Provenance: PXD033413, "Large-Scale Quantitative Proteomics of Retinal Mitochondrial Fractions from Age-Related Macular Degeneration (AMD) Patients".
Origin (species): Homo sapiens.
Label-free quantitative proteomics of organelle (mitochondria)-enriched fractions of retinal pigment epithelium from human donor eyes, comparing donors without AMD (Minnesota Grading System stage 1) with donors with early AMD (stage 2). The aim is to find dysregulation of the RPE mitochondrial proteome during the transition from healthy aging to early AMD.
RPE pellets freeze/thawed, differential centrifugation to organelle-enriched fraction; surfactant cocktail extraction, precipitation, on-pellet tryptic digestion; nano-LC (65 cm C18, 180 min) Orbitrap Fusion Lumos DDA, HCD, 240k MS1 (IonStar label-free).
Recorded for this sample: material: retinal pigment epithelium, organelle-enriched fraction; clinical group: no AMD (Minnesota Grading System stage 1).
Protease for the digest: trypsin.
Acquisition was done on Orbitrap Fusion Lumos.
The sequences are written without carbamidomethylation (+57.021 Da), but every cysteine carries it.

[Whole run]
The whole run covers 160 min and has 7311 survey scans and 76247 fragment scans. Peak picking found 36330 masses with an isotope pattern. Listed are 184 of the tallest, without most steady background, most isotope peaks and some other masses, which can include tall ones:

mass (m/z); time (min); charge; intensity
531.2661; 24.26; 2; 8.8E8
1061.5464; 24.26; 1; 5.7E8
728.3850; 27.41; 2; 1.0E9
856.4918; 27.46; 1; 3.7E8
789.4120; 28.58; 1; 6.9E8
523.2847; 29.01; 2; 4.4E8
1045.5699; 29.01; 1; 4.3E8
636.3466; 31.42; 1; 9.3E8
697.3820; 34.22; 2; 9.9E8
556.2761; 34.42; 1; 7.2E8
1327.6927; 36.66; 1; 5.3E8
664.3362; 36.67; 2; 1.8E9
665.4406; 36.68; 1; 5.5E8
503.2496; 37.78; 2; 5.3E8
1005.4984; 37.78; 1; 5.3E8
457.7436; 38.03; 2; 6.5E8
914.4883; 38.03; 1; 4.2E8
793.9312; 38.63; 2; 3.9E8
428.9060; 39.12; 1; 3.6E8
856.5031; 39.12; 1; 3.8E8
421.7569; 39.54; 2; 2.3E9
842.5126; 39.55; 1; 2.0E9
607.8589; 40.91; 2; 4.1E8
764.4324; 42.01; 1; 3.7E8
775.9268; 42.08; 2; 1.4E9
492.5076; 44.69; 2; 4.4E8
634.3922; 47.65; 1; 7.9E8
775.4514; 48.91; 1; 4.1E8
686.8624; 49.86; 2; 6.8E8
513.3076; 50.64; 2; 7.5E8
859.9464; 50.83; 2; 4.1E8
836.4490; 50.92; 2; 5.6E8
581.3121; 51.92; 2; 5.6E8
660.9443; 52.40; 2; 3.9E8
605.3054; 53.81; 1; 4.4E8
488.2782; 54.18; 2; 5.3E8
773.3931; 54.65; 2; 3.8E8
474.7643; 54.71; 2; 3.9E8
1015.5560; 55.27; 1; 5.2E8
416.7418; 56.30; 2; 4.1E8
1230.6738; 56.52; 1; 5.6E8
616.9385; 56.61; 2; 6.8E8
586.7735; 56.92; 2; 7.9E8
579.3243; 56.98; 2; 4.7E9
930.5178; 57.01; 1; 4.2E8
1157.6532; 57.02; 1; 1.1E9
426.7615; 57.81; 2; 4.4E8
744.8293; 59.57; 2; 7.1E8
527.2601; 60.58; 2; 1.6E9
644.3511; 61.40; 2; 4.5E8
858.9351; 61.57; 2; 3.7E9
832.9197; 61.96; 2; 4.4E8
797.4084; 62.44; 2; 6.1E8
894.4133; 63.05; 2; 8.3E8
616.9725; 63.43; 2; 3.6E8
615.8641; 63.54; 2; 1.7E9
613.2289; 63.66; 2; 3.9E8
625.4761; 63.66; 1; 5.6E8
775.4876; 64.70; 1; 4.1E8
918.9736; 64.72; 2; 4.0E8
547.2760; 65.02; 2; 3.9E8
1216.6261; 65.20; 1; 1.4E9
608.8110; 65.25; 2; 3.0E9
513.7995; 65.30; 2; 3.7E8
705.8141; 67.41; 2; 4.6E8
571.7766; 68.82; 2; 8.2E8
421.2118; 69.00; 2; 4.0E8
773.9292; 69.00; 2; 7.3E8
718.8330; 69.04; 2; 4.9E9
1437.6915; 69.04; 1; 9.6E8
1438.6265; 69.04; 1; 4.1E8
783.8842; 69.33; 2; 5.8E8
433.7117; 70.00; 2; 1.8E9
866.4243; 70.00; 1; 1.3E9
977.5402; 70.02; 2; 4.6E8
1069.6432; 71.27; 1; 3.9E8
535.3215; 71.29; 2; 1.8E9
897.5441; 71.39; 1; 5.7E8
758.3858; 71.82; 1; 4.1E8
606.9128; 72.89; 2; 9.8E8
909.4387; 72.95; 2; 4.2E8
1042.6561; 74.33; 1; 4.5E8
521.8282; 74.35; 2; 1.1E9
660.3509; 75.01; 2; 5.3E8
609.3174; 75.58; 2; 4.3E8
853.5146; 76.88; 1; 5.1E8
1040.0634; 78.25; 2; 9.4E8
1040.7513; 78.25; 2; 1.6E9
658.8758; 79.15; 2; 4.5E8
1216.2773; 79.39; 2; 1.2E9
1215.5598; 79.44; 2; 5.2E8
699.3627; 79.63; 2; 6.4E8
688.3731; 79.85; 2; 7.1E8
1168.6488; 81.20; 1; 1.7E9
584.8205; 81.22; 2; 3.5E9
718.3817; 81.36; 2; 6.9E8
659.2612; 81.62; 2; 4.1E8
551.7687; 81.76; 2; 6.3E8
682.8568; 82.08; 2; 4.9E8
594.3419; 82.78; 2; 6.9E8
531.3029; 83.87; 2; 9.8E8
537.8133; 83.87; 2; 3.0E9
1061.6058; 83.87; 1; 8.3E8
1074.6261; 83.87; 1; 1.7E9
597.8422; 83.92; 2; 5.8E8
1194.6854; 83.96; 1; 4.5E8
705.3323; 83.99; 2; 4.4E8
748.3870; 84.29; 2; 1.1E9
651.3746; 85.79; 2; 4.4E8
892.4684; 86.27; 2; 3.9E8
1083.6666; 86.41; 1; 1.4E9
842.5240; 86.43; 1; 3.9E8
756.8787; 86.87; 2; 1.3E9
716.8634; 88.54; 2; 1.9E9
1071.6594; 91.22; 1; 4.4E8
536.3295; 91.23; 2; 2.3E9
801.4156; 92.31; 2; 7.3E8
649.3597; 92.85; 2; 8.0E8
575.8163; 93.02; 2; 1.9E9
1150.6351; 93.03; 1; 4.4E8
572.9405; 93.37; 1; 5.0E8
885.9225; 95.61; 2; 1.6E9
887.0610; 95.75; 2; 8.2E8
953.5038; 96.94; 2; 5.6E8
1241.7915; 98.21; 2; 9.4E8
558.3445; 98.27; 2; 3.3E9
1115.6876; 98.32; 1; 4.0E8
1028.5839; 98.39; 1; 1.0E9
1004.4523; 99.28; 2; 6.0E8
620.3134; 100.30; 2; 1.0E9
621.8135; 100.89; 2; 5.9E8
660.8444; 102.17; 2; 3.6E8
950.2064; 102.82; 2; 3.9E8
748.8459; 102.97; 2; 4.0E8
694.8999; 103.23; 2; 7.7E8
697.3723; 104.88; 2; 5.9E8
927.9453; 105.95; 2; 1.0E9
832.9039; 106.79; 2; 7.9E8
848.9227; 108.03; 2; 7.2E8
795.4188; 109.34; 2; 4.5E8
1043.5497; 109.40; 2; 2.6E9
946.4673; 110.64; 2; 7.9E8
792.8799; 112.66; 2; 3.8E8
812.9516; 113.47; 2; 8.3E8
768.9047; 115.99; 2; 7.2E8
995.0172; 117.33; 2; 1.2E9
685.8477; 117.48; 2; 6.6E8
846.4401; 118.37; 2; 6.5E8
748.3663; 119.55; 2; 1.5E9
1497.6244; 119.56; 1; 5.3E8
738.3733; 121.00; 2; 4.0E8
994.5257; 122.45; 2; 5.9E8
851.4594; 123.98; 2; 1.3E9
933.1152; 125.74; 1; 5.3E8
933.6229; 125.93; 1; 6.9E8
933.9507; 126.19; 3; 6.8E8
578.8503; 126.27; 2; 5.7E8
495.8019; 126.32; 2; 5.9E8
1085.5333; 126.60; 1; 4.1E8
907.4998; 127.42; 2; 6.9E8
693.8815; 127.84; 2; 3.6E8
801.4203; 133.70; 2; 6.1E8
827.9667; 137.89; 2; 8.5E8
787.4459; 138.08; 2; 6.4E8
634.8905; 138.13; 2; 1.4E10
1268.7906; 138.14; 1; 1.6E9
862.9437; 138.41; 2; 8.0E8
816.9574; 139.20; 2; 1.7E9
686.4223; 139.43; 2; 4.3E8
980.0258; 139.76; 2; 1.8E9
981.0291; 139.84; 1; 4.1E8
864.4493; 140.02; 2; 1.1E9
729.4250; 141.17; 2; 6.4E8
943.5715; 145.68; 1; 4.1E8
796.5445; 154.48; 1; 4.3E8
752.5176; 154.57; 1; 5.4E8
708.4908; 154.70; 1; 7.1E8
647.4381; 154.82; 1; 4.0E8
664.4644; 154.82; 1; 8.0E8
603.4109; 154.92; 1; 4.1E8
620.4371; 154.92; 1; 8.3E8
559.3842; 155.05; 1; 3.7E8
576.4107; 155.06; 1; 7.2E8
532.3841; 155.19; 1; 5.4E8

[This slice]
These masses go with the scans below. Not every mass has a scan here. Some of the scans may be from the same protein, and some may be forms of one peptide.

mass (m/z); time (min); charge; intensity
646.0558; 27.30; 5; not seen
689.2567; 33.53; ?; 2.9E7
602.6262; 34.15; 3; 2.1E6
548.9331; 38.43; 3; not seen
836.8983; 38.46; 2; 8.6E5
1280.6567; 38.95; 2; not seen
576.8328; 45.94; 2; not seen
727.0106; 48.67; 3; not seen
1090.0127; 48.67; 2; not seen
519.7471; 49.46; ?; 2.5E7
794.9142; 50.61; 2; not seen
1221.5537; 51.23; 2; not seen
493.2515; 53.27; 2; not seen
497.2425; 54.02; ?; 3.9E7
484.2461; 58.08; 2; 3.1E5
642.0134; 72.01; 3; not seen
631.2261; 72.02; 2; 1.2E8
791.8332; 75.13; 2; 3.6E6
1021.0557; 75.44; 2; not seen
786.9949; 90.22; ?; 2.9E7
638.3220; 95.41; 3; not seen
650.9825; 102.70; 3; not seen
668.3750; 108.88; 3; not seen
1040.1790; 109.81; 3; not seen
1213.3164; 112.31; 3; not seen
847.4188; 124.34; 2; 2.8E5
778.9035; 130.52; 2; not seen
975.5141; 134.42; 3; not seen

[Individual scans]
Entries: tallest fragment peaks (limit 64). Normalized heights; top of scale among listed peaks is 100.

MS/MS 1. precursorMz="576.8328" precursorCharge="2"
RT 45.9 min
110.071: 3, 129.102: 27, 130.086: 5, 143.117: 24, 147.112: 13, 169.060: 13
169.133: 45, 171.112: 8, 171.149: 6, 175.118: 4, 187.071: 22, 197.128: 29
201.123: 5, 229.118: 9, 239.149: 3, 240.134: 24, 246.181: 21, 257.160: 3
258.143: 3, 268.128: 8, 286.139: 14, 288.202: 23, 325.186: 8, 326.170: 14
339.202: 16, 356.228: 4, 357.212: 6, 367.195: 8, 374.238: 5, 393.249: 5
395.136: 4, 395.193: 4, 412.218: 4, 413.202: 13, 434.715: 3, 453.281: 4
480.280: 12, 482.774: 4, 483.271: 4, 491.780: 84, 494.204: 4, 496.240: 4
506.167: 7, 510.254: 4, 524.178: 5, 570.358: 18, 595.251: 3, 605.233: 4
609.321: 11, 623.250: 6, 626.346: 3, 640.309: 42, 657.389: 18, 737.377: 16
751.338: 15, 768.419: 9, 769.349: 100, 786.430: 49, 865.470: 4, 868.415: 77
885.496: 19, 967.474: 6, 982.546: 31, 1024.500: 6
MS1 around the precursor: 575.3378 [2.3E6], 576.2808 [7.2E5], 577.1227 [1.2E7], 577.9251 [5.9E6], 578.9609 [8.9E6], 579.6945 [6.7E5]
Matches:
1. AVPVESPVQKV: 99%
Source protein: Adenosine 3'-phospho 5'-phosphosulfate transporter 1 (SLC35B2, Q8TB61)
Fragment matches: 246.181 [y2], 374.238 [y3], 570.358 [y5], 657.389 [y6], 786.430 [y7], 885.496 [y8], 982.546 [y9], 491.780 [y9 2+], 171.112 [b2], 356.228 [y3-H2O], 357.212 [y3-NH3], 768.419 [y7-H2O], 482.774 [y9-H2O 2+], 483.271 [y9-NH3 2+], 143.117 [a2], 325.186 [int(PVQ)], 326.170 [int(PVE)], 412.218 [int(SPVQ)], 413.202 [int(PVES)], 453.281 [int(PVQK)], 510.254 [int(PVESP)], 609.321 [int(PVESPV)]

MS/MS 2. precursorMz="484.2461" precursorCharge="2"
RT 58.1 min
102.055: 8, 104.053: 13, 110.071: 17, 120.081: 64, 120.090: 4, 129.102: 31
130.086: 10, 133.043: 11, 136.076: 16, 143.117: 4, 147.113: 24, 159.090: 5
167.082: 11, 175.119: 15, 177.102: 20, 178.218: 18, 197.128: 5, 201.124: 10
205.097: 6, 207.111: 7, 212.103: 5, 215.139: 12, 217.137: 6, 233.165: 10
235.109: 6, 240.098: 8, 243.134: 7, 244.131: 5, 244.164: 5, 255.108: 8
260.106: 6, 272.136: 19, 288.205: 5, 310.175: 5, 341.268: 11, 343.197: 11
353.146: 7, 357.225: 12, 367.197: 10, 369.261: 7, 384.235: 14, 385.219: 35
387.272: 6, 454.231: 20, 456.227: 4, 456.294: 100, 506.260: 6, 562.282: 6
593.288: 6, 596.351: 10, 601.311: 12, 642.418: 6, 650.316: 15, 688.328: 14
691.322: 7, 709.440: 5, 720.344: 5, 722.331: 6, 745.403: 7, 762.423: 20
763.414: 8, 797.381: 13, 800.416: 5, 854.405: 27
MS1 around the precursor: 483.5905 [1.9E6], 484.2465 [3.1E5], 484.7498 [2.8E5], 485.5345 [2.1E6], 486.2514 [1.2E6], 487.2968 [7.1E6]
Matches:
1. LGFGSYVD[Dehydrated]K: 90%
Source protein: Integrin beta-8 (ITGB8, P26012)
Fragment matches: 147.113 [y1], 244.131 [y2], 343.197 [y3], 506.260 [y4], 593.288 [y5], 650.316 [y6], 797.381 [y7], 854.405 [y8], 129.102 [y1-H2O], 130.086 [y1-NH3], 143.117 [a2], 120.081 [imm. F], 136.076 [imm. Y]

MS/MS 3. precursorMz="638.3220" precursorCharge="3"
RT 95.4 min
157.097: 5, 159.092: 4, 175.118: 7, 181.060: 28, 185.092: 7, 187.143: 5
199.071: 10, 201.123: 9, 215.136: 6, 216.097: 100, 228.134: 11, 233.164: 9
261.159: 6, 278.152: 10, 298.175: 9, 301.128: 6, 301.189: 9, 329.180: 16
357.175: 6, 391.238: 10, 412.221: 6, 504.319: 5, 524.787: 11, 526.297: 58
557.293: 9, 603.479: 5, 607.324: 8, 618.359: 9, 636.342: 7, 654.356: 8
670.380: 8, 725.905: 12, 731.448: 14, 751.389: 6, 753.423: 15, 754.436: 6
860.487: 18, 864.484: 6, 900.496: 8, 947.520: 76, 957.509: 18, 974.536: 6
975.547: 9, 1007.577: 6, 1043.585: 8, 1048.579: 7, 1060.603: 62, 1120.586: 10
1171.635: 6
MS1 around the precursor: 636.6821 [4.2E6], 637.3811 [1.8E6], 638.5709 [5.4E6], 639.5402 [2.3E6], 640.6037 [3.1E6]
Matches:
1. ITTWYQYGFVQPQGPK: 99%
Source protein: Protein O-linked-mannose beta-1,4-N-acetylglucosaminyltransferase 2 (POMGNT2, Q8NAT1)
Fragment matches: 301.189 [y3], 526.297 [y5], 654.356 [y6], 753.423 [y7], 900.496 [y8], 957.509 [y9], 1120.586 [y10], 215.136 [b2], 412.221 [y4-NH3], 298.175 [b3-H2O], 187.143 [a2], 159.092 [imm. W]
Looks chimeric with: SQISELNLLMK (2+, m/z 638.35): 216.097 [b2], 278.152 [y2], 329.180 [b3], 391.238 [y3], 504.319 [y4], 618.359 [y5], 731.448 [y6], 860.487 [y7], 947.520 [y8], 1060.603 [y9]

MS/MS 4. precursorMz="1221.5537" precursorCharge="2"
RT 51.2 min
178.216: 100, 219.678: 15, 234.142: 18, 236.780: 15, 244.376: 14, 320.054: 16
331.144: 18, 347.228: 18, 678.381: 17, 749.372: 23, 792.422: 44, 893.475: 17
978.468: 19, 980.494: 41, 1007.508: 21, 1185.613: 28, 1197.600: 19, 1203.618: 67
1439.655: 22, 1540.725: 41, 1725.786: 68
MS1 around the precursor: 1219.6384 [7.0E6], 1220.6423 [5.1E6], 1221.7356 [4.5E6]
Matches:
1. AMQGTEVGQTDQTDSTGGP[Oxidation]AFLSK: 40%
2. another sequence or form: 60%
Source protein: Transport and Golgi organization protein 1 homolog (MIA3, Q5JRA6), if the peptide is right
Fragment matches: 234.142 [y2], 347.228 [y3], 678.381 [y6], 792.422 [y8], 893.475 [y9], 980.494 [y10], 1439.655 [y14], 1540.725 [y15], 1725.786 [y17], 331.144 [b3]

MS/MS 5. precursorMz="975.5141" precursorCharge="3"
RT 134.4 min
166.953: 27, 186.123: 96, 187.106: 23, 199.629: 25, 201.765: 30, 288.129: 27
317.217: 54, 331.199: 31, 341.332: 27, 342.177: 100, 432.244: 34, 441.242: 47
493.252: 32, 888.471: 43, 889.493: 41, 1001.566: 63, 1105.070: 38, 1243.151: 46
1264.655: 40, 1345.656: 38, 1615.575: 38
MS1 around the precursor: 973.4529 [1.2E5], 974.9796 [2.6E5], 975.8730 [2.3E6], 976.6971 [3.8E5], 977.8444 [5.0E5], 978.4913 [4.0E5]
Matches:
1. NVQVLYSEQSPLSHDLILNLTQDGIK: 60%
2. another sequence or form: 40%
Source protein: Phagosome assembly factor 1 (PHAF1, Q9BSU1), if the peptide is right
Fragment matches: 317.217 [y3], 432.244 [y4], 888.471 [y8], 1001.566 [y9], 342.177 [b3], 441.242 [b4], 186.123 [a2]

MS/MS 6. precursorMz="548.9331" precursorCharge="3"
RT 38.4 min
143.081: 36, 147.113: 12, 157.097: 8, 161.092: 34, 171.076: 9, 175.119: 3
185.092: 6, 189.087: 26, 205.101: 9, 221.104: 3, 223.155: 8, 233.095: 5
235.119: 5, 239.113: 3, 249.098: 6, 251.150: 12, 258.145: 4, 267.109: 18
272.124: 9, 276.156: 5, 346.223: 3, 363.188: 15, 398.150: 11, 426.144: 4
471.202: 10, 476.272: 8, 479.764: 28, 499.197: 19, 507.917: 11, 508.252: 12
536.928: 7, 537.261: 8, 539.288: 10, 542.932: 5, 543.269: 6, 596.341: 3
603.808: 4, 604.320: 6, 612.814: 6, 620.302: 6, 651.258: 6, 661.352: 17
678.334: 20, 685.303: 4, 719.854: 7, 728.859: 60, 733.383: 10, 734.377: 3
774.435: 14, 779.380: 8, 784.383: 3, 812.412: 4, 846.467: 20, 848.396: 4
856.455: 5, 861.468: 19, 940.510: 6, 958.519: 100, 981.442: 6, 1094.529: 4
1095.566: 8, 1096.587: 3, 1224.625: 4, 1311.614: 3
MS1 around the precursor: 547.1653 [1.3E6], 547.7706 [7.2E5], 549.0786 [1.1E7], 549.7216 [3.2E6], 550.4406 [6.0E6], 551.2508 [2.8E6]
Matches:
1. STTMEHPSLGQLSEK: 99%
Source protein: Integrin beta-8 (ITGB8, P26012)
Fragment matches: 147.113 [y1], 276.156 [y2], 363.188 [y3], 476.272 [y4], 661.352 [y6], 774.435 [y7], 861.468 [y8], 958.519 [y9], 479.764 [y9 2+], 1224.625 [y11], 612.814 [y11 2+], 678.334 [y12 2+], 728.859 [y13 2+], 779.380 [y14 2+], 189.087 [b2], 258.145 [y2-H2O], 940.510 [y9-H2O], 539.288 [y10-H2O 2+], 603.808 [y11-H2O 2+], 719.854 [y13-H2O 2+], 171.076 [b2-H2O], 272.124 [b3-H2O], 161.092 [a2], 542.932 [prec-H2O 3+], 157.097 [int(PS-CO)], 185.092 [int(PS)], 205.101 [int(TM-CO)], 233.095 [int(TM)], 235.119 [int(HP)], 239.113 [int(EH-CO)], 249.098 [int(EH-H2O)], 267.109 [int(EH)], 398.150 [int(MEH)], 499.197 [int(TMEH)], 596.341 [int(PSLGQL)], 543.269 [prec-H2O 3+ isotope]

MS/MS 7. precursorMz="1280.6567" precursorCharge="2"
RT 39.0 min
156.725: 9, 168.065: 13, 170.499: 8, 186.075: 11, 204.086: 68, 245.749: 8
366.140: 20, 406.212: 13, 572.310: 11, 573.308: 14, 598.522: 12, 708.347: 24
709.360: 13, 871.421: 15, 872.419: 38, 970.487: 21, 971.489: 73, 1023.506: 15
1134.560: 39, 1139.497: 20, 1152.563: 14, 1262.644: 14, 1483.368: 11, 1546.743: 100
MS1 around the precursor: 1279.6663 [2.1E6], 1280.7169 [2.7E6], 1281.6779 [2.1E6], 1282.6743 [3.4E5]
Matches: no reliable match

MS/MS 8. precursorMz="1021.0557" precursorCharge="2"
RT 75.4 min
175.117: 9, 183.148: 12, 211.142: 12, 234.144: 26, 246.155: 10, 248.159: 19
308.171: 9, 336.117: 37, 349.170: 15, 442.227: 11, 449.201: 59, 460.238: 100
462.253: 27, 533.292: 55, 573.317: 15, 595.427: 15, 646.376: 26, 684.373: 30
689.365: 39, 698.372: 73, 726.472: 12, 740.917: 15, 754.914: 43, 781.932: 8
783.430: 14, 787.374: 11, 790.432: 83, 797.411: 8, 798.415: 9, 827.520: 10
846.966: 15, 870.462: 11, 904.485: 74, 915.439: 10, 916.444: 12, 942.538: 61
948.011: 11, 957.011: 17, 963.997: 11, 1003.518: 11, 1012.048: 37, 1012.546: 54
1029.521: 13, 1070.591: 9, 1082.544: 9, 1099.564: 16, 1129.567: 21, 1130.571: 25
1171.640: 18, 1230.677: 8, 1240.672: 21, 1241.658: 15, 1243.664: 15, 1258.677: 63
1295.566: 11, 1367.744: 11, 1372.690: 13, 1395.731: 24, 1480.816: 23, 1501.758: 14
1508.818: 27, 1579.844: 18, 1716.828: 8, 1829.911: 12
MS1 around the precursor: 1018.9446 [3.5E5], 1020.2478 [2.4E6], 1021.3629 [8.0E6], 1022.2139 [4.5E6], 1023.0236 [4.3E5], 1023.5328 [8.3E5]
Matches:
1. RLLLVMTDQTSHLALDSK: 99%
Source protein: Integrin beta-8 (ITGB8, P26012)
Fragment matches: 234.144 [y2], 349.170 [y3], 462.253 [y4], 533.292 [y5], 646.376 [y6], 783.430 [y7], 870.462 [y8], 1099.564 [y10], 595.427 [b5], 726.472 [b6], 827.520 [b7], 942.538 [b8], 1070.591 [b9], 1171.640 [b10], 1258.677 [b11], 1395.731 [b12], 698.372 [b12 2+], 1508.818 [b13], 754.914 [b13 2+], 1579.844 [b14], 790.432 [b14 2+], 846.966 [b15 2+], 904.485 [b16 2+], 948.011 [b17 2+], 1082.544 [y10-NH3], 1240.672 [b11-H2O], 1241.658 [b11-NH3], 689.365 [b12-H2O 2+], 1230.677 [a11], 1367.744 [a12], 1480.816 [a13], 1012.048 [prec-H2O 2+], 1012.546 [prec-NH3 2+]

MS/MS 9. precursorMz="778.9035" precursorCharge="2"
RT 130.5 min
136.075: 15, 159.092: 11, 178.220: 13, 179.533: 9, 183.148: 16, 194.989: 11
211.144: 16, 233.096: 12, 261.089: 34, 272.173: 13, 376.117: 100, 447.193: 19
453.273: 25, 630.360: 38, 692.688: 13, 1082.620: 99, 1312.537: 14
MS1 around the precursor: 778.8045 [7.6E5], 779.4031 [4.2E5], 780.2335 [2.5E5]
Matches:
1. MEDVPLLEPLICK: 90%
Source protein: WD repeat-containing protein 20 (WDR20, Q8TBZ3)
Fragment matches: 630.360 [y5], 1082.620 [y9], 261.089 [b2], 376.117 [b3], 233.096 [a2], 183.148 [int(PL-CO)], 211.144 [int(PL)], 453.273 [int(PLLE)]

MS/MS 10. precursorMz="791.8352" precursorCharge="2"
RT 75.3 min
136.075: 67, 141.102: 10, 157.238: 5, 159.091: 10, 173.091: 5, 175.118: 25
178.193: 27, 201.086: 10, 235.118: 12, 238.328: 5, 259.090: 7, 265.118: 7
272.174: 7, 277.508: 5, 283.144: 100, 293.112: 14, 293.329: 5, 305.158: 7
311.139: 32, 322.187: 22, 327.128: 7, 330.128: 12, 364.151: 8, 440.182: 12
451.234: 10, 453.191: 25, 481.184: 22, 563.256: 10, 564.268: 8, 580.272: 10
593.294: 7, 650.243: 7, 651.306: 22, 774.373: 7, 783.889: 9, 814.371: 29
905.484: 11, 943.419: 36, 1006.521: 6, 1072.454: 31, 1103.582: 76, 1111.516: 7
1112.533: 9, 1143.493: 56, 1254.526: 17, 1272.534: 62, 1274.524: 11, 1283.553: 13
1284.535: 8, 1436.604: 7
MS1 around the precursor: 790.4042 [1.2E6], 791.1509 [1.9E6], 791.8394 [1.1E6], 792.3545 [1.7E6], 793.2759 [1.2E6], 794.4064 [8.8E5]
Matches:
1. FYEAEEYAEEFR: 99%
Source protein: HLA class I histocompatibility antigen, alpha chain F (HLA-F, P30511)
Fragment matches: 175.118 [y1], 322.187 [y2], 451.234 [y3], 580.272 [y4], 651.306 [y5], 814.371 [y6], 943.419 [y7], 1072.454 [y8], 1143.493 [y9], 1272.534 [y10], 311.139 [b2], 440.182 [b3], 305.158 [y2-NH3], 1254.526 [y10-H2O], 283.144 [a2], 173.091 [int(EA-CO)], 201.086 [int(EA)], 265.118 [int(YE-CO)], 293.112 [int(YE)], 330.128 [int(EAE)], 364.151 [int(YEA)], 136.075 [imm. Y]

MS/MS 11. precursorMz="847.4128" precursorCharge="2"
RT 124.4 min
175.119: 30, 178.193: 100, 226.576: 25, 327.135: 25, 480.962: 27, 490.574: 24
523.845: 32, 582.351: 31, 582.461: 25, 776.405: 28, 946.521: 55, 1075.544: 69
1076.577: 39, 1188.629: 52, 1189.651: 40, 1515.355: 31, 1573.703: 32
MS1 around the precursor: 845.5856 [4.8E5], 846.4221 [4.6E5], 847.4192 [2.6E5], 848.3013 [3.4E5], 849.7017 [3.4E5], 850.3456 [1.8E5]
Matches:
1. SAMSEIEGIQSLICR: 90%
Source protein: Rho guanine nucleotide exchange factor 18 (ARHGEF18, Q6ZSZ5)
Fragment matches: 175.119 [y1], 776.405 [y6], 946.521 [y8], 1075.544 [y9], 1188.629 [y10]

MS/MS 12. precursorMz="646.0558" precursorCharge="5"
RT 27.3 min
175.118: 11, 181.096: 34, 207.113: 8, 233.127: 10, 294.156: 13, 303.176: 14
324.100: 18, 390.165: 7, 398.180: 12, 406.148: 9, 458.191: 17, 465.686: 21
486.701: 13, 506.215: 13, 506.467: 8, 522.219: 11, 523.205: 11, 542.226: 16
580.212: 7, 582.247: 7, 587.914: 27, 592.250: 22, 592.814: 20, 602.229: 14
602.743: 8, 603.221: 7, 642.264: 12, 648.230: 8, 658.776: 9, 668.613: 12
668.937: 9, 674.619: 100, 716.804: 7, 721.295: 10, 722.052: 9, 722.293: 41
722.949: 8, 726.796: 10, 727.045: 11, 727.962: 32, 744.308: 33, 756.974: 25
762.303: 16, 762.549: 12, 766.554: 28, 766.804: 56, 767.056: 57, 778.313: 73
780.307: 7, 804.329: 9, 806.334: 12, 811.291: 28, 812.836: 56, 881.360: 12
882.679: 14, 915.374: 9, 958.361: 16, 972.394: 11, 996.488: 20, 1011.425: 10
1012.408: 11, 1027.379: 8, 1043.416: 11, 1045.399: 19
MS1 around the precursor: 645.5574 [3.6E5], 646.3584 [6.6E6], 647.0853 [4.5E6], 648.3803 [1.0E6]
Matches:
1. YCEKDDFSCPYHHGNLCAGHGECEAGR: 99%
Source protein: Integrin beta-8 (ITGB8, P26012)
Fragment matches: 175.118 [y1], 303.176 [y3], 592.250 [y5], 721.295 [y6], 778.313 [y7], 915.374 [y8], 458.191 [y8 2+], 972.394 [y9], 486.701 [y9 2+], 522.219 [y10 2+], 602.229 [y11 2+], 658.776 [y12 2+], 744.308 [y14 2+], 812.836 [y15 2+], 542.226 [y15 3+], 881.360 [y16 2+], 587.914 [y16 3+], 642.264 [y17 3+], 1011.425 [y18 2+], 674.619 [y18 3+], 727.962 [y19 3+], 756.974 [y20 3+], 882.679 [y23 3+], 324.100 [b2], 811.291 [b6], 406.148 [b6 2+], 958.361 [b7], 1045.399 [b8], 523.205 [b8 2+], 603.221 [b9 2+], 1012.408 [b16 2+], 804.329 [y15-NH3 2+], 1027.379 [b8-H2O], 398.180 [int(PYH)]

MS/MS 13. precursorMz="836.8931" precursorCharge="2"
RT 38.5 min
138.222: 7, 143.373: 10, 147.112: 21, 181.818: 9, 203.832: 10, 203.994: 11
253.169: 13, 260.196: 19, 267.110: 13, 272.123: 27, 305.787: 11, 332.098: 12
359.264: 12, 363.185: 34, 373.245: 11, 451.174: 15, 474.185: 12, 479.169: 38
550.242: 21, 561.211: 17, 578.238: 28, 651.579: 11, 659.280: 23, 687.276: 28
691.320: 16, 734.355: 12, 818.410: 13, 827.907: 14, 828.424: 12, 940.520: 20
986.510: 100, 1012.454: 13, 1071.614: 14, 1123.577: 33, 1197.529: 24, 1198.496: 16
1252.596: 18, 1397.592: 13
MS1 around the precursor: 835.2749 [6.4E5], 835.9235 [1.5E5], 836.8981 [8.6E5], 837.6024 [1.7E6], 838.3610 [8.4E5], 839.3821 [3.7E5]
Relative to scan 6, this peptide measures about 27.99 Da heavier. The peaks in common include scan 6's y1 and y3. Shifted by that mass: that scan's y9 to 986.510, y11 to 1252.596.
Matches:
1. STTMEHPS[Formyl]LGQLSEK: 85%
2. another sequence or form: 15%
Source protein: Integrin beta-8 (ITGB8, P26012)
Fragment matches: 147.112 [y1], 363.185 [y3], 986.510 [y9], 1123.577 [y10], 1252.596 [y11], 687.276 [b6], 1012.454 [b9], 1197.529 [b11], 734.355 [y13-NH3 2+], 272.123 [b3-H2O], 659.280 [a6], 827.907 [prec-H2O 2+], 267.110 [int(EH)]

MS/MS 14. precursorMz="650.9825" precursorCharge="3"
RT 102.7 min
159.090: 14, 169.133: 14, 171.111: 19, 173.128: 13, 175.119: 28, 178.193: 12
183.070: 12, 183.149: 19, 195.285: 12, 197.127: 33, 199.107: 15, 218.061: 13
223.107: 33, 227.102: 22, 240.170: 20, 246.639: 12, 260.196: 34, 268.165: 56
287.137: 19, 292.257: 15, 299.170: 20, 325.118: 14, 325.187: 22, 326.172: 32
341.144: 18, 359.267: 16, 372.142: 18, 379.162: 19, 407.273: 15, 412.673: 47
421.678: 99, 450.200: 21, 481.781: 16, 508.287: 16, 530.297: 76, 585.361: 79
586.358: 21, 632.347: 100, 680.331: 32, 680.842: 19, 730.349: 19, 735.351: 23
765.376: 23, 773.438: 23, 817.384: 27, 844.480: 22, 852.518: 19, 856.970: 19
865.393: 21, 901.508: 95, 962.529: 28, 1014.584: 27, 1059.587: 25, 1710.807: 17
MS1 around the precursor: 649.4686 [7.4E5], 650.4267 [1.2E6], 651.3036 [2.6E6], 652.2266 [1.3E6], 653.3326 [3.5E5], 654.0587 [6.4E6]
Matches: unknown

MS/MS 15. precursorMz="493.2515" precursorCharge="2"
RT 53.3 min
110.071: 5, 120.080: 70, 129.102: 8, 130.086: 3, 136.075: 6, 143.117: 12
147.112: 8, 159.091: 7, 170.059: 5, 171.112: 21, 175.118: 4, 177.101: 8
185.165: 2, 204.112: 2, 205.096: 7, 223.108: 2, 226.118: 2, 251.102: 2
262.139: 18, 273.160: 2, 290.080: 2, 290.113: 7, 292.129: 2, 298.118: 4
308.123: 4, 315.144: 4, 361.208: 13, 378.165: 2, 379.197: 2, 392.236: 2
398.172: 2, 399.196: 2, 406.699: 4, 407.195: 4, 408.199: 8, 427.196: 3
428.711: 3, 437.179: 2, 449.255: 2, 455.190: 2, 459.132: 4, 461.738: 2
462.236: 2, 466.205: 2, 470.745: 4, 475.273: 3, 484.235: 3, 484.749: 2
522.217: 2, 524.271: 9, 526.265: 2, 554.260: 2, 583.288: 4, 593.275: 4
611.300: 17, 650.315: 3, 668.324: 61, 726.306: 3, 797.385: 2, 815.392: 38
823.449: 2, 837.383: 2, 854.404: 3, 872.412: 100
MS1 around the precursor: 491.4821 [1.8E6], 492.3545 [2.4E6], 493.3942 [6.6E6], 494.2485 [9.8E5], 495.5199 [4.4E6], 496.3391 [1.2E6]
Compared with scan 2, this peptide measures about 18.01 Da heavier. Shared peaks include that scan's y1. Moved by the same mass: that scan's y2 to 262.139, y3 to 361.208, y4 to 524.271, y5 to 611.300, y6 to 668.324.
Matches:
1. LGFGSYVDK: 99%
Source protein: Integrin beta-8 (ITGB8, P26012)
Fragment matches: 147.112 [y1], 262.139 [y2], 361.208 [y3], 524.271 [y4], 611.300 [y5], 668.324 [y6], 815.392 [y7], 408.199 [y7 2+], 872.412 [y8], 171.112 [b2], 462.236 [b5], 129.102 [y1-H2O], 130.086 [y1-NH3], 650.315 [y6-H2O], 797.385 [y7-H2O], 399.196 [y7-H2O 2+], 854.404 [y8-H2O], 143.117 [a2], 177.101 [int(GF-CO)], 205.096 [int(GF)], 223.108 [int(SY-CO)], 251.102 [int(SY)], 290.113 [int(GSY-H2O)], 292.129 [int(FGS)], 308.123 [int(GSY)], 378.165 [int(YVD)], 407.195 [int(GSYV)], 455.190 [int(FGSY)], 120.080 [imm. F], 136.075 [imm. Y]

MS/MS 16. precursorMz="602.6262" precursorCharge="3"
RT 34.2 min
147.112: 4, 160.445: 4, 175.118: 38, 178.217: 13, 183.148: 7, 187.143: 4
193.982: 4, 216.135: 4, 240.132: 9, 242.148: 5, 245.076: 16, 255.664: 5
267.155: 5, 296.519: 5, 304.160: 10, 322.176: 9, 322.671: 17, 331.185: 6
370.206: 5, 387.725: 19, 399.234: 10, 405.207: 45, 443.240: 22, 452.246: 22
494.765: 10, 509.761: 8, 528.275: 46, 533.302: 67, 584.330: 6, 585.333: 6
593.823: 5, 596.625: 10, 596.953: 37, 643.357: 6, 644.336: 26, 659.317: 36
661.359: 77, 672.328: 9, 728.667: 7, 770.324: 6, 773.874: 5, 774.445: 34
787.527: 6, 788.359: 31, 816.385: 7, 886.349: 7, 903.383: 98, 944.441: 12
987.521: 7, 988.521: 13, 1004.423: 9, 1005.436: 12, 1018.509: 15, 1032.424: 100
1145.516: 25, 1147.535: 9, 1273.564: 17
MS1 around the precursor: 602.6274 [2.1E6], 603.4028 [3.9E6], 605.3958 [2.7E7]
Matches:
1. RIEEMEDELQKTER: 99%
Source protein: Transport and Golgi organization protein 1 homolog (MIA3, Q5JRA6)
Fragment matches: 175.118 [y1], 304.160 [y2], 405.207 [y3], 533.302 [y4], 267.155 [y4 2+], 661.359 [y5], 331.185 [y5 2+], 774.445 [y6], 387.725 [y6 2+], 452.246 [y7 2+], 1018.509 [y8], 509.761 [y8 2+], 399.234 [b3], 528.275 [b4], 659.317 [b5], 788.359 [b6], 903.383 [b7], 1032.424 [b8], 1145.516 [b9], 1273.564 [b10], 816.385 [b13 2+], 643.357 [y5-H2O], 644.336 [y5-NH3], 322.176 [y5-H2O 2+], 322.671 [y5-NH3 2+], 443.240 [y7-H2O 2+], 886.349 [b7-NH3], 596.625 [prec-H2O 3+], 596.953 [prec-NH3 3+], 242.148 [int(LQ)], 245.076 [int(ED)]

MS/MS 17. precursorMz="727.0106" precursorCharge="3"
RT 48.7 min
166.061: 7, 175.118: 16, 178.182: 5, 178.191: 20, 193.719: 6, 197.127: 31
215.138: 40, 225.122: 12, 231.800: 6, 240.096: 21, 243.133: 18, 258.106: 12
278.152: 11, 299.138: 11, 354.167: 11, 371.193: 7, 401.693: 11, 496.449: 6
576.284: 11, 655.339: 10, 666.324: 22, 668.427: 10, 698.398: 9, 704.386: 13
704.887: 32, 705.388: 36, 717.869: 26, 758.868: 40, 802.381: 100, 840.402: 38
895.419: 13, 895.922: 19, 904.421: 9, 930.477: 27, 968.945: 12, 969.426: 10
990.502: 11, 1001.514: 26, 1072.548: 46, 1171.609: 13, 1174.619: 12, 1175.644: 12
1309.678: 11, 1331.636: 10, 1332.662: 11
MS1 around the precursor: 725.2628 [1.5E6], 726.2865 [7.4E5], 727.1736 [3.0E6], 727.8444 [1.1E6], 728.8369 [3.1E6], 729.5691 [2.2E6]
Matches:
1. ELEQYGQCVAAKPESWQR: 99%
Source protein: Coiled-coil-helix-coiled-coil-helix domain-containing protein 5 (CHCHD5, Q9BSY4)
Fragment matches: 175.118 [y1], 576.284 [y4], 802.381 [y6], 401.693 [y6 2+], 930.477 [y7], 1001.514 [y8], 1072.548 [y9], 1171.609 [y10], 1331.636 [y11], 666.324 [y11 2+], 758.868 [y13 2+], 840.402 [y14 2+], 904.421 [y15 2+], 968.945 [y16 2+], 243.133 [b2], 895.419 [y15-H2O 2+], 895.922 [y15-NH3 2+], 225.122 [b2-H2O], 354.167 [b3-H2O], 215.138 [a2], 240.096 [int(EQ-H2O)], 258.106 [int(EQ)], 371.193 [int(LEQ)]

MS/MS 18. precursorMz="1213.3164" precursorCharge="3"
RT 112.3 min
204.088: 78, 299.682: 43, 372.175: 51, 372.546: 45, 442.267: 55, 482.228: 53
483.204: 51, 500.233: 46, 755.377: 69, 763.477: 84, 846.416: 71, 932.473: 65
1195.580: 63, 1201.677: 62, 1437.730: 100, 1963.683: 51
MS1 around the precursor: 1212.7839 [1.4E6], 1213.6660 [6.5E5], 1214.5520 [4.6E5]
Matches: no confident match

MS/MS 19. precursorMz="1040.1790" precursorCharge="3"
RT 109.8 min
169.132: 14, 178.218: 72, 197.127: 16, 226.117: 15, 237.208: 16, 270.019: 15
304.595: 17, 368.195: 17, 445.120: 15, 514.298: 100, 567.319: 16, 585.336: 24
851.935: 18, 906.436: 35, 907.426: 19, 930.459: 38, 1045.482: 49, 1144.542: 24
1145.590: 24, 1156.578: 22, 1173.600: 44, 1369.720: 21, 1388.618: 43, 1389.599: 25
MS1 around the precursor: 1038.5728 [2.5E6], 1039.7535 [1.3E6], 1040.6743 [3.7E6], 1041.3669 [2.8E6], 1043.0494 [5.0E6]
Matches:
1. NSREYVR[Deamidated]PGLPVTFIDEVDSEEAPQAAK: 75%
2. NSR[Deamidated]EYVRPGLPVTFIDEVDSEEAPQAAK: 15%
Too few site-determining ions to place the modification firmly.
Source protein: Taperin (TPRN, Q4KMQ1)
Fragment matches, assuming the first: 514.298 [y5], 585.336 [y6], 930.459 [y9], 1045.482 [y10], 1144.542 [y11], 1388.618 [y13], 906.436 [b7], 1173.600 [b10], 1369.720 [b12], 1156.578 [b10-NH3], 169.132 [int(PV-CO)], 197.127 [int(PV)], 226.117 [int(PQ)], 368.195 [int(APQA)]

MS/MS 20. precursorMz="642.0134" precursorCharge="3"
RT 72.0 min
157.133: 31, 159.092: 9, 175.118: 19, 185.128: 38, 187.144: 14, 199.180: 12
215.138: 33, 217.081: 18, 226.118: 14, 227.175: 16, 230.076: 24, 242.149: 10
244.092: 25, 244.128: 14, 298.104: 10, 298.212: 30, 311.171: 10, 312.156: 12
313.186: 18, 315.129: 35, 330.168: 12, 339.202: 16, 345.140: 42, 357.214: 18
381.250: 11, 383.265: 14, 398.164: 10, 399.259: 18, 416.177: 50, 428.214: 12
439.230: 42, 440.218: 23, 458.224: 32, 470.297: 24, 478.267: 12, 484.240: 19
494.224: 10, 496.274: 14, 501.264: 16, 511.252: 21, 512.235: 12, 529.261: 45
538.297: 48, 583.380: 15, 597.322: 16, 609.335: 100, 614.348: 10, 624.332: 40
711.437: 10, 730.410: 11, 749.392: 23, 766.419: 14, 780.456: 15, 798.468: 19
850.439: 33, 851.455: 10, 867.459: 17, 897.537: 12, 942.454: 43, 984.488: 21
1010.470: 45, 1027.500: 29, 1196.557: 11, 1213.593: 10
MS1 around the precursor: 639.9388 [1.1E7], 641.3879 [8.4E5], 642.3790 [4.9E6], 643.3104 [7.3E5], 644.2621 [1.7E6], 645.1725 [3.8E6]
Matches:
1. DKLILQSVCTR[Deamidated]AVTYR: 90%
Source protein: Integrin beta-8 (ITGB8, P26012)
Fragment matches: 175.118 [y1], 439.230 [y3], 538.297 [y4], 609.335 [y5], 766.419 [y6], 867.459 [y7], 1027.500 [y8], 1213.593 [y10], 244.128 [b2], 357.214 [b3], 470.297 [b4], 583.380 [b5], 711.437 [b6], 798.468 [b7], 897.537 [b8], 749.392 [y6-NH3], 850.439 [y7-NH3], 1010.470 [y8-NH3], 1196.557 [y10-NH3], 226.118 [b2-H2O], 339.202 [b3-H2O], 780.456 [b7-H2O]

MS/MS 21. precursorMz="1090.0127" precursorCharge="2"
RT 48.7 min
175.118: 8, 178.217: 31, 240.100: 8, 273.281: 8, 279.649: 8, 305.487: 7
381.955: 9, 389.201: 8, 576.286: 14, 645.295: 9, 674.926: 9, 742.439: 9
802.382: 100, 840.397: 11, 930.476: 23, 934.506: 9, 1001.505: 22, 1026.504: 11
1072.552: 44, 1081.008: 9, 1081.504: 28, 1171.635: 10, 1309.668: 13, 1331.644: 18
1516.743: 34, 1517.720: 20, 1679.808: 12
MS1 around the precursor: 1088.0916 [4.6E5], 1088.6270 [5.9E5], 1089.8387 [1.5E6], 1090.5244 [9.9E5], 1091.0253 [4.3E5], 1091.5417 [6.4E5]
Same neutral mass as scan 17, in a different charge state and at about the same time. Shared peaks include scan 17's y1, y4, y6, y7, y8, y9, y11 and y14 2+.
Matches:
1. ELEQYGQCVAAKPESWQR: 99%
Source protein: Coiled-coil-helix-coiled-coil-helix domain-containing protein 5 (CHCHD5, Q9BSY4)
Fragment matches: 175.118 [y1], 576.286 [y4], 802.382 [y6], 930.476 [y7], 1001.505 [y8], 1072.552 [y9], 1171.635 [y10], 1331.644 [y11], 1516.743 [y13], 1679.808 [y14], 840.397 [y14 2+], 645.295 [b5-H2O], 1081.008 [prec-H2O 2+], 1081.504 [prec-NH3 2+]

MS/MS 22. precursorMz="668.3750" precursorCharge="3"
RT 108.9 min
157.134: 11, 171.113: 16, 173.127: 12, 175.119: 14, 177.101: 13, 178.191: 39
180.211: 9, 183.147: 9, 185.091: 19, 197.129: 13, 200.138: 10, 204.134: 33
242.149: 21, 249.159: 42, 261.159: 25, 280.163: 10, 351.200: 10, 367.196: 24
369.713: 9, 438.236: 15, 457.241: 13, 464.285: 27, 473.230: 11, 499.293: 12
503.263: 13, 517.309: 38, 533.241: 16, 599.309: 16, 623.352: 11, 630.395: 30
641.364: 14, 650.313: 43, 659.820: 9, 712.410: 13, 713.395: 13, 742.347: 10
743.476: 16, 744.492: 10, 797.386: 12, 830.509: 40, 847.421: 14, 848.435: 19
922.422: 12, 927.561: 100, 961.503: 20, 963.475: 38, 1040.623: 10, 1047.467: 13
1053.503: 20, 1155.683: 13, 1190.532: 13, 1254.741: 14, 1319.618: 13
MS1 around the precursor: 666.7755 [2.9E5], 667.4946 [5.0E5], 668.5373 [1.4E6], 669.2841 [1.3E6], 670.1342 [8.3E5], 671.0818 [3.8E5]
Matches:
1. IYQDTKVDIPSLIQTIR: 99%
Source protein: Protein O-linked-mannose beta-1,4-N-acetylglucosaminyltransferase 2 (POMGNT2, Q8NAT1)
Fragment matches: 175.119 [y1], 517.309 [y4], 630.395 [y5], 743.476 [y6], 830.509 [y7], 927.561 [y8], 464.285 [y8 2+], 1155.683 [y10], 1254.741 [y11], 963.475 [b8], 499.293 [y4-H2O], 249.159 [a2], 185.091 [int(PS)], 242.149 [int(IQ)]

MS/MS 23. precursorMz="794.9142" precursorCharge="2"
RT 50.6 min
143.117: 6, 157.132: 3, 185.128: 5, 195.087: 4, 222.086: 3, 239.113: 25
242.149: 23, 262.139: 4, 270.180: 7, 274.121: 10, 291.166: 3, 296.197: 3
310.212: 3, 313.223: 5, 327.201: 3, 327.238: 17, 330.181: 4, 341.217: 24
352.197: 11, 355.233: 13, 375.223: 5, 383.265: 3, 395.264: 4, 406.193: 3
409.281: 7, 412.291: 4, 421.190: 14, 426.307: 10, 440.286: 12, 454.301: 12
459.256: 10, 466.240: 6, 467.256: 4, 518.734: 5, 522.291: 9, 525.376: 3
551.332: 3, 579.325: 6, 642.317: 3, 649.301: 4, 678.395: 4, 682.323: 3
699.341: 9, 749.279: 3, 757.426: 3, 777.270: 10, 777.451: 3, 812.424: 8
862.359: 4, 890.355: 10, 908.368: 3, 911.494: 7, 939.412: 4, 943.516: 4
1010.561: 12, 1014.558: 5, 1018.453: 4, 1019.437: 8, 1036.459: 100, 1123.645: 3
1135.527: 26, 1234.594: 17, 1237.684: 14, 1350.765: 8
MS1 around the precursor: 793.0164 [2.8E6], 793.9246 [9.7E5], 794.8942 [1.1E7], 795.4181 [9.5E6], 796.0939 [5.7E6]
Matches: unassigned

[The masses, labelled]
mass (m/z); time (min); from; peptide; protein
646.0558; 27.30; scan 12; YCEKDDFSCPYHHGNLCAGHGECEAGR; ITGB8
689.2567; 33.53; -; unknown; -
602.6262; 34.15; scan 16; RIEEMEDELQKTER; MIA3
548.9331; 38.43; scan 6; STTMEHPSLGQLSEK; ITGB8
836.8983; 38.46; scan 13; STTMEHPS[Formyl]LGQLSEK; ITGB8
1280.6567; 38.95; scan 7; unknown; -
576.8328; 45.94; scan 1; AVPVESPVQKV; SLC35B2
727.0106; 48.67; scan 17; ELEQYGQCVAAKPESWQR; CHCHD5
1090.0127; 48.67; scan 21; ELEQYGQCVAAKPESWQR; CHCHD5
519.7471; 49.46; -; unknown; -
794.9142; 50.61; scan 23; unknown; -
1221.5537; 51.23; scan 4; AMQGTEVGQTDQTDSTGGP[Oxidation]AFLSK (only a guess); MIA3, if the peptide is right
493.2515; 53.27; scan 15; LGFGSYVDK; ITGB8
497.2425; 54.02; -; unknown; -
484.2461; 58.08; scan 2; LGFGSYVD[Dehydrated]K; ITGB8
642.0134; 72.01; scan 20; DKLILQSVCTR[Deamidated]AVTYR; ITGB8
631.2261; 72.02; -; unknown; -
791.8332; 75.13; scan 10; FYEAEEYAEEFR; HLA-F
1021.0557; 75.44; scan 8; RLLLVMTDQTSHLALDSK; ITGB8
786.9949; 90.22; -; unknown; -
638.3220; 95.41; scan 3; ITTWYQYGFVQPQGPK; POMGNT2
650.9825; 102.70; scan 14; unknown; -
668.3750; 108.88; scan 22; IYQDTKVDIPSLIQTIR; POMGNT2
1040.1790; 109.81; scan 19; NSREYVR[Deamidated]PGLPVTFIDEVDSEEAPQAAK (site uncertain); TPRN
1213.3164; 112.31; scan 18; unknown; -
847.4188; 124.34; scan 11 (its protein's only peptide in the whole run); SAMSEIEGIQSLICR; ARHGEF18 (rests on one peptide)
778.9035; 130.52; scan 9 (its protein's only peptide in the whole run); MEDVPLLEPLICK; WDR20 (rests on one peptide)
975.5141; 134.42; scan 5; NVQVLYSEQSPLSHDLILNLTQDGIK (uncertain); PHAF1, if the peptide is right

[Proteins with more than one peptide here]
- Scans 2, 6, 8, 12, 13, 15 and 20: 5 peptides of Integrin beta-8 (ITGB8, P26012). These scans cover residues 186-194, 278-295, 317-331, 545-571 and 730-745 of its 769 residues.
- Scans 3 and 22: 2 peptides of Protein O-linked-mannose beta-1,4-N-acetylglucosaminyltransferase 2 (POMGNT2, Q8NAT1). These scans cover residues 239-254 and 446-462 of its 580 residues.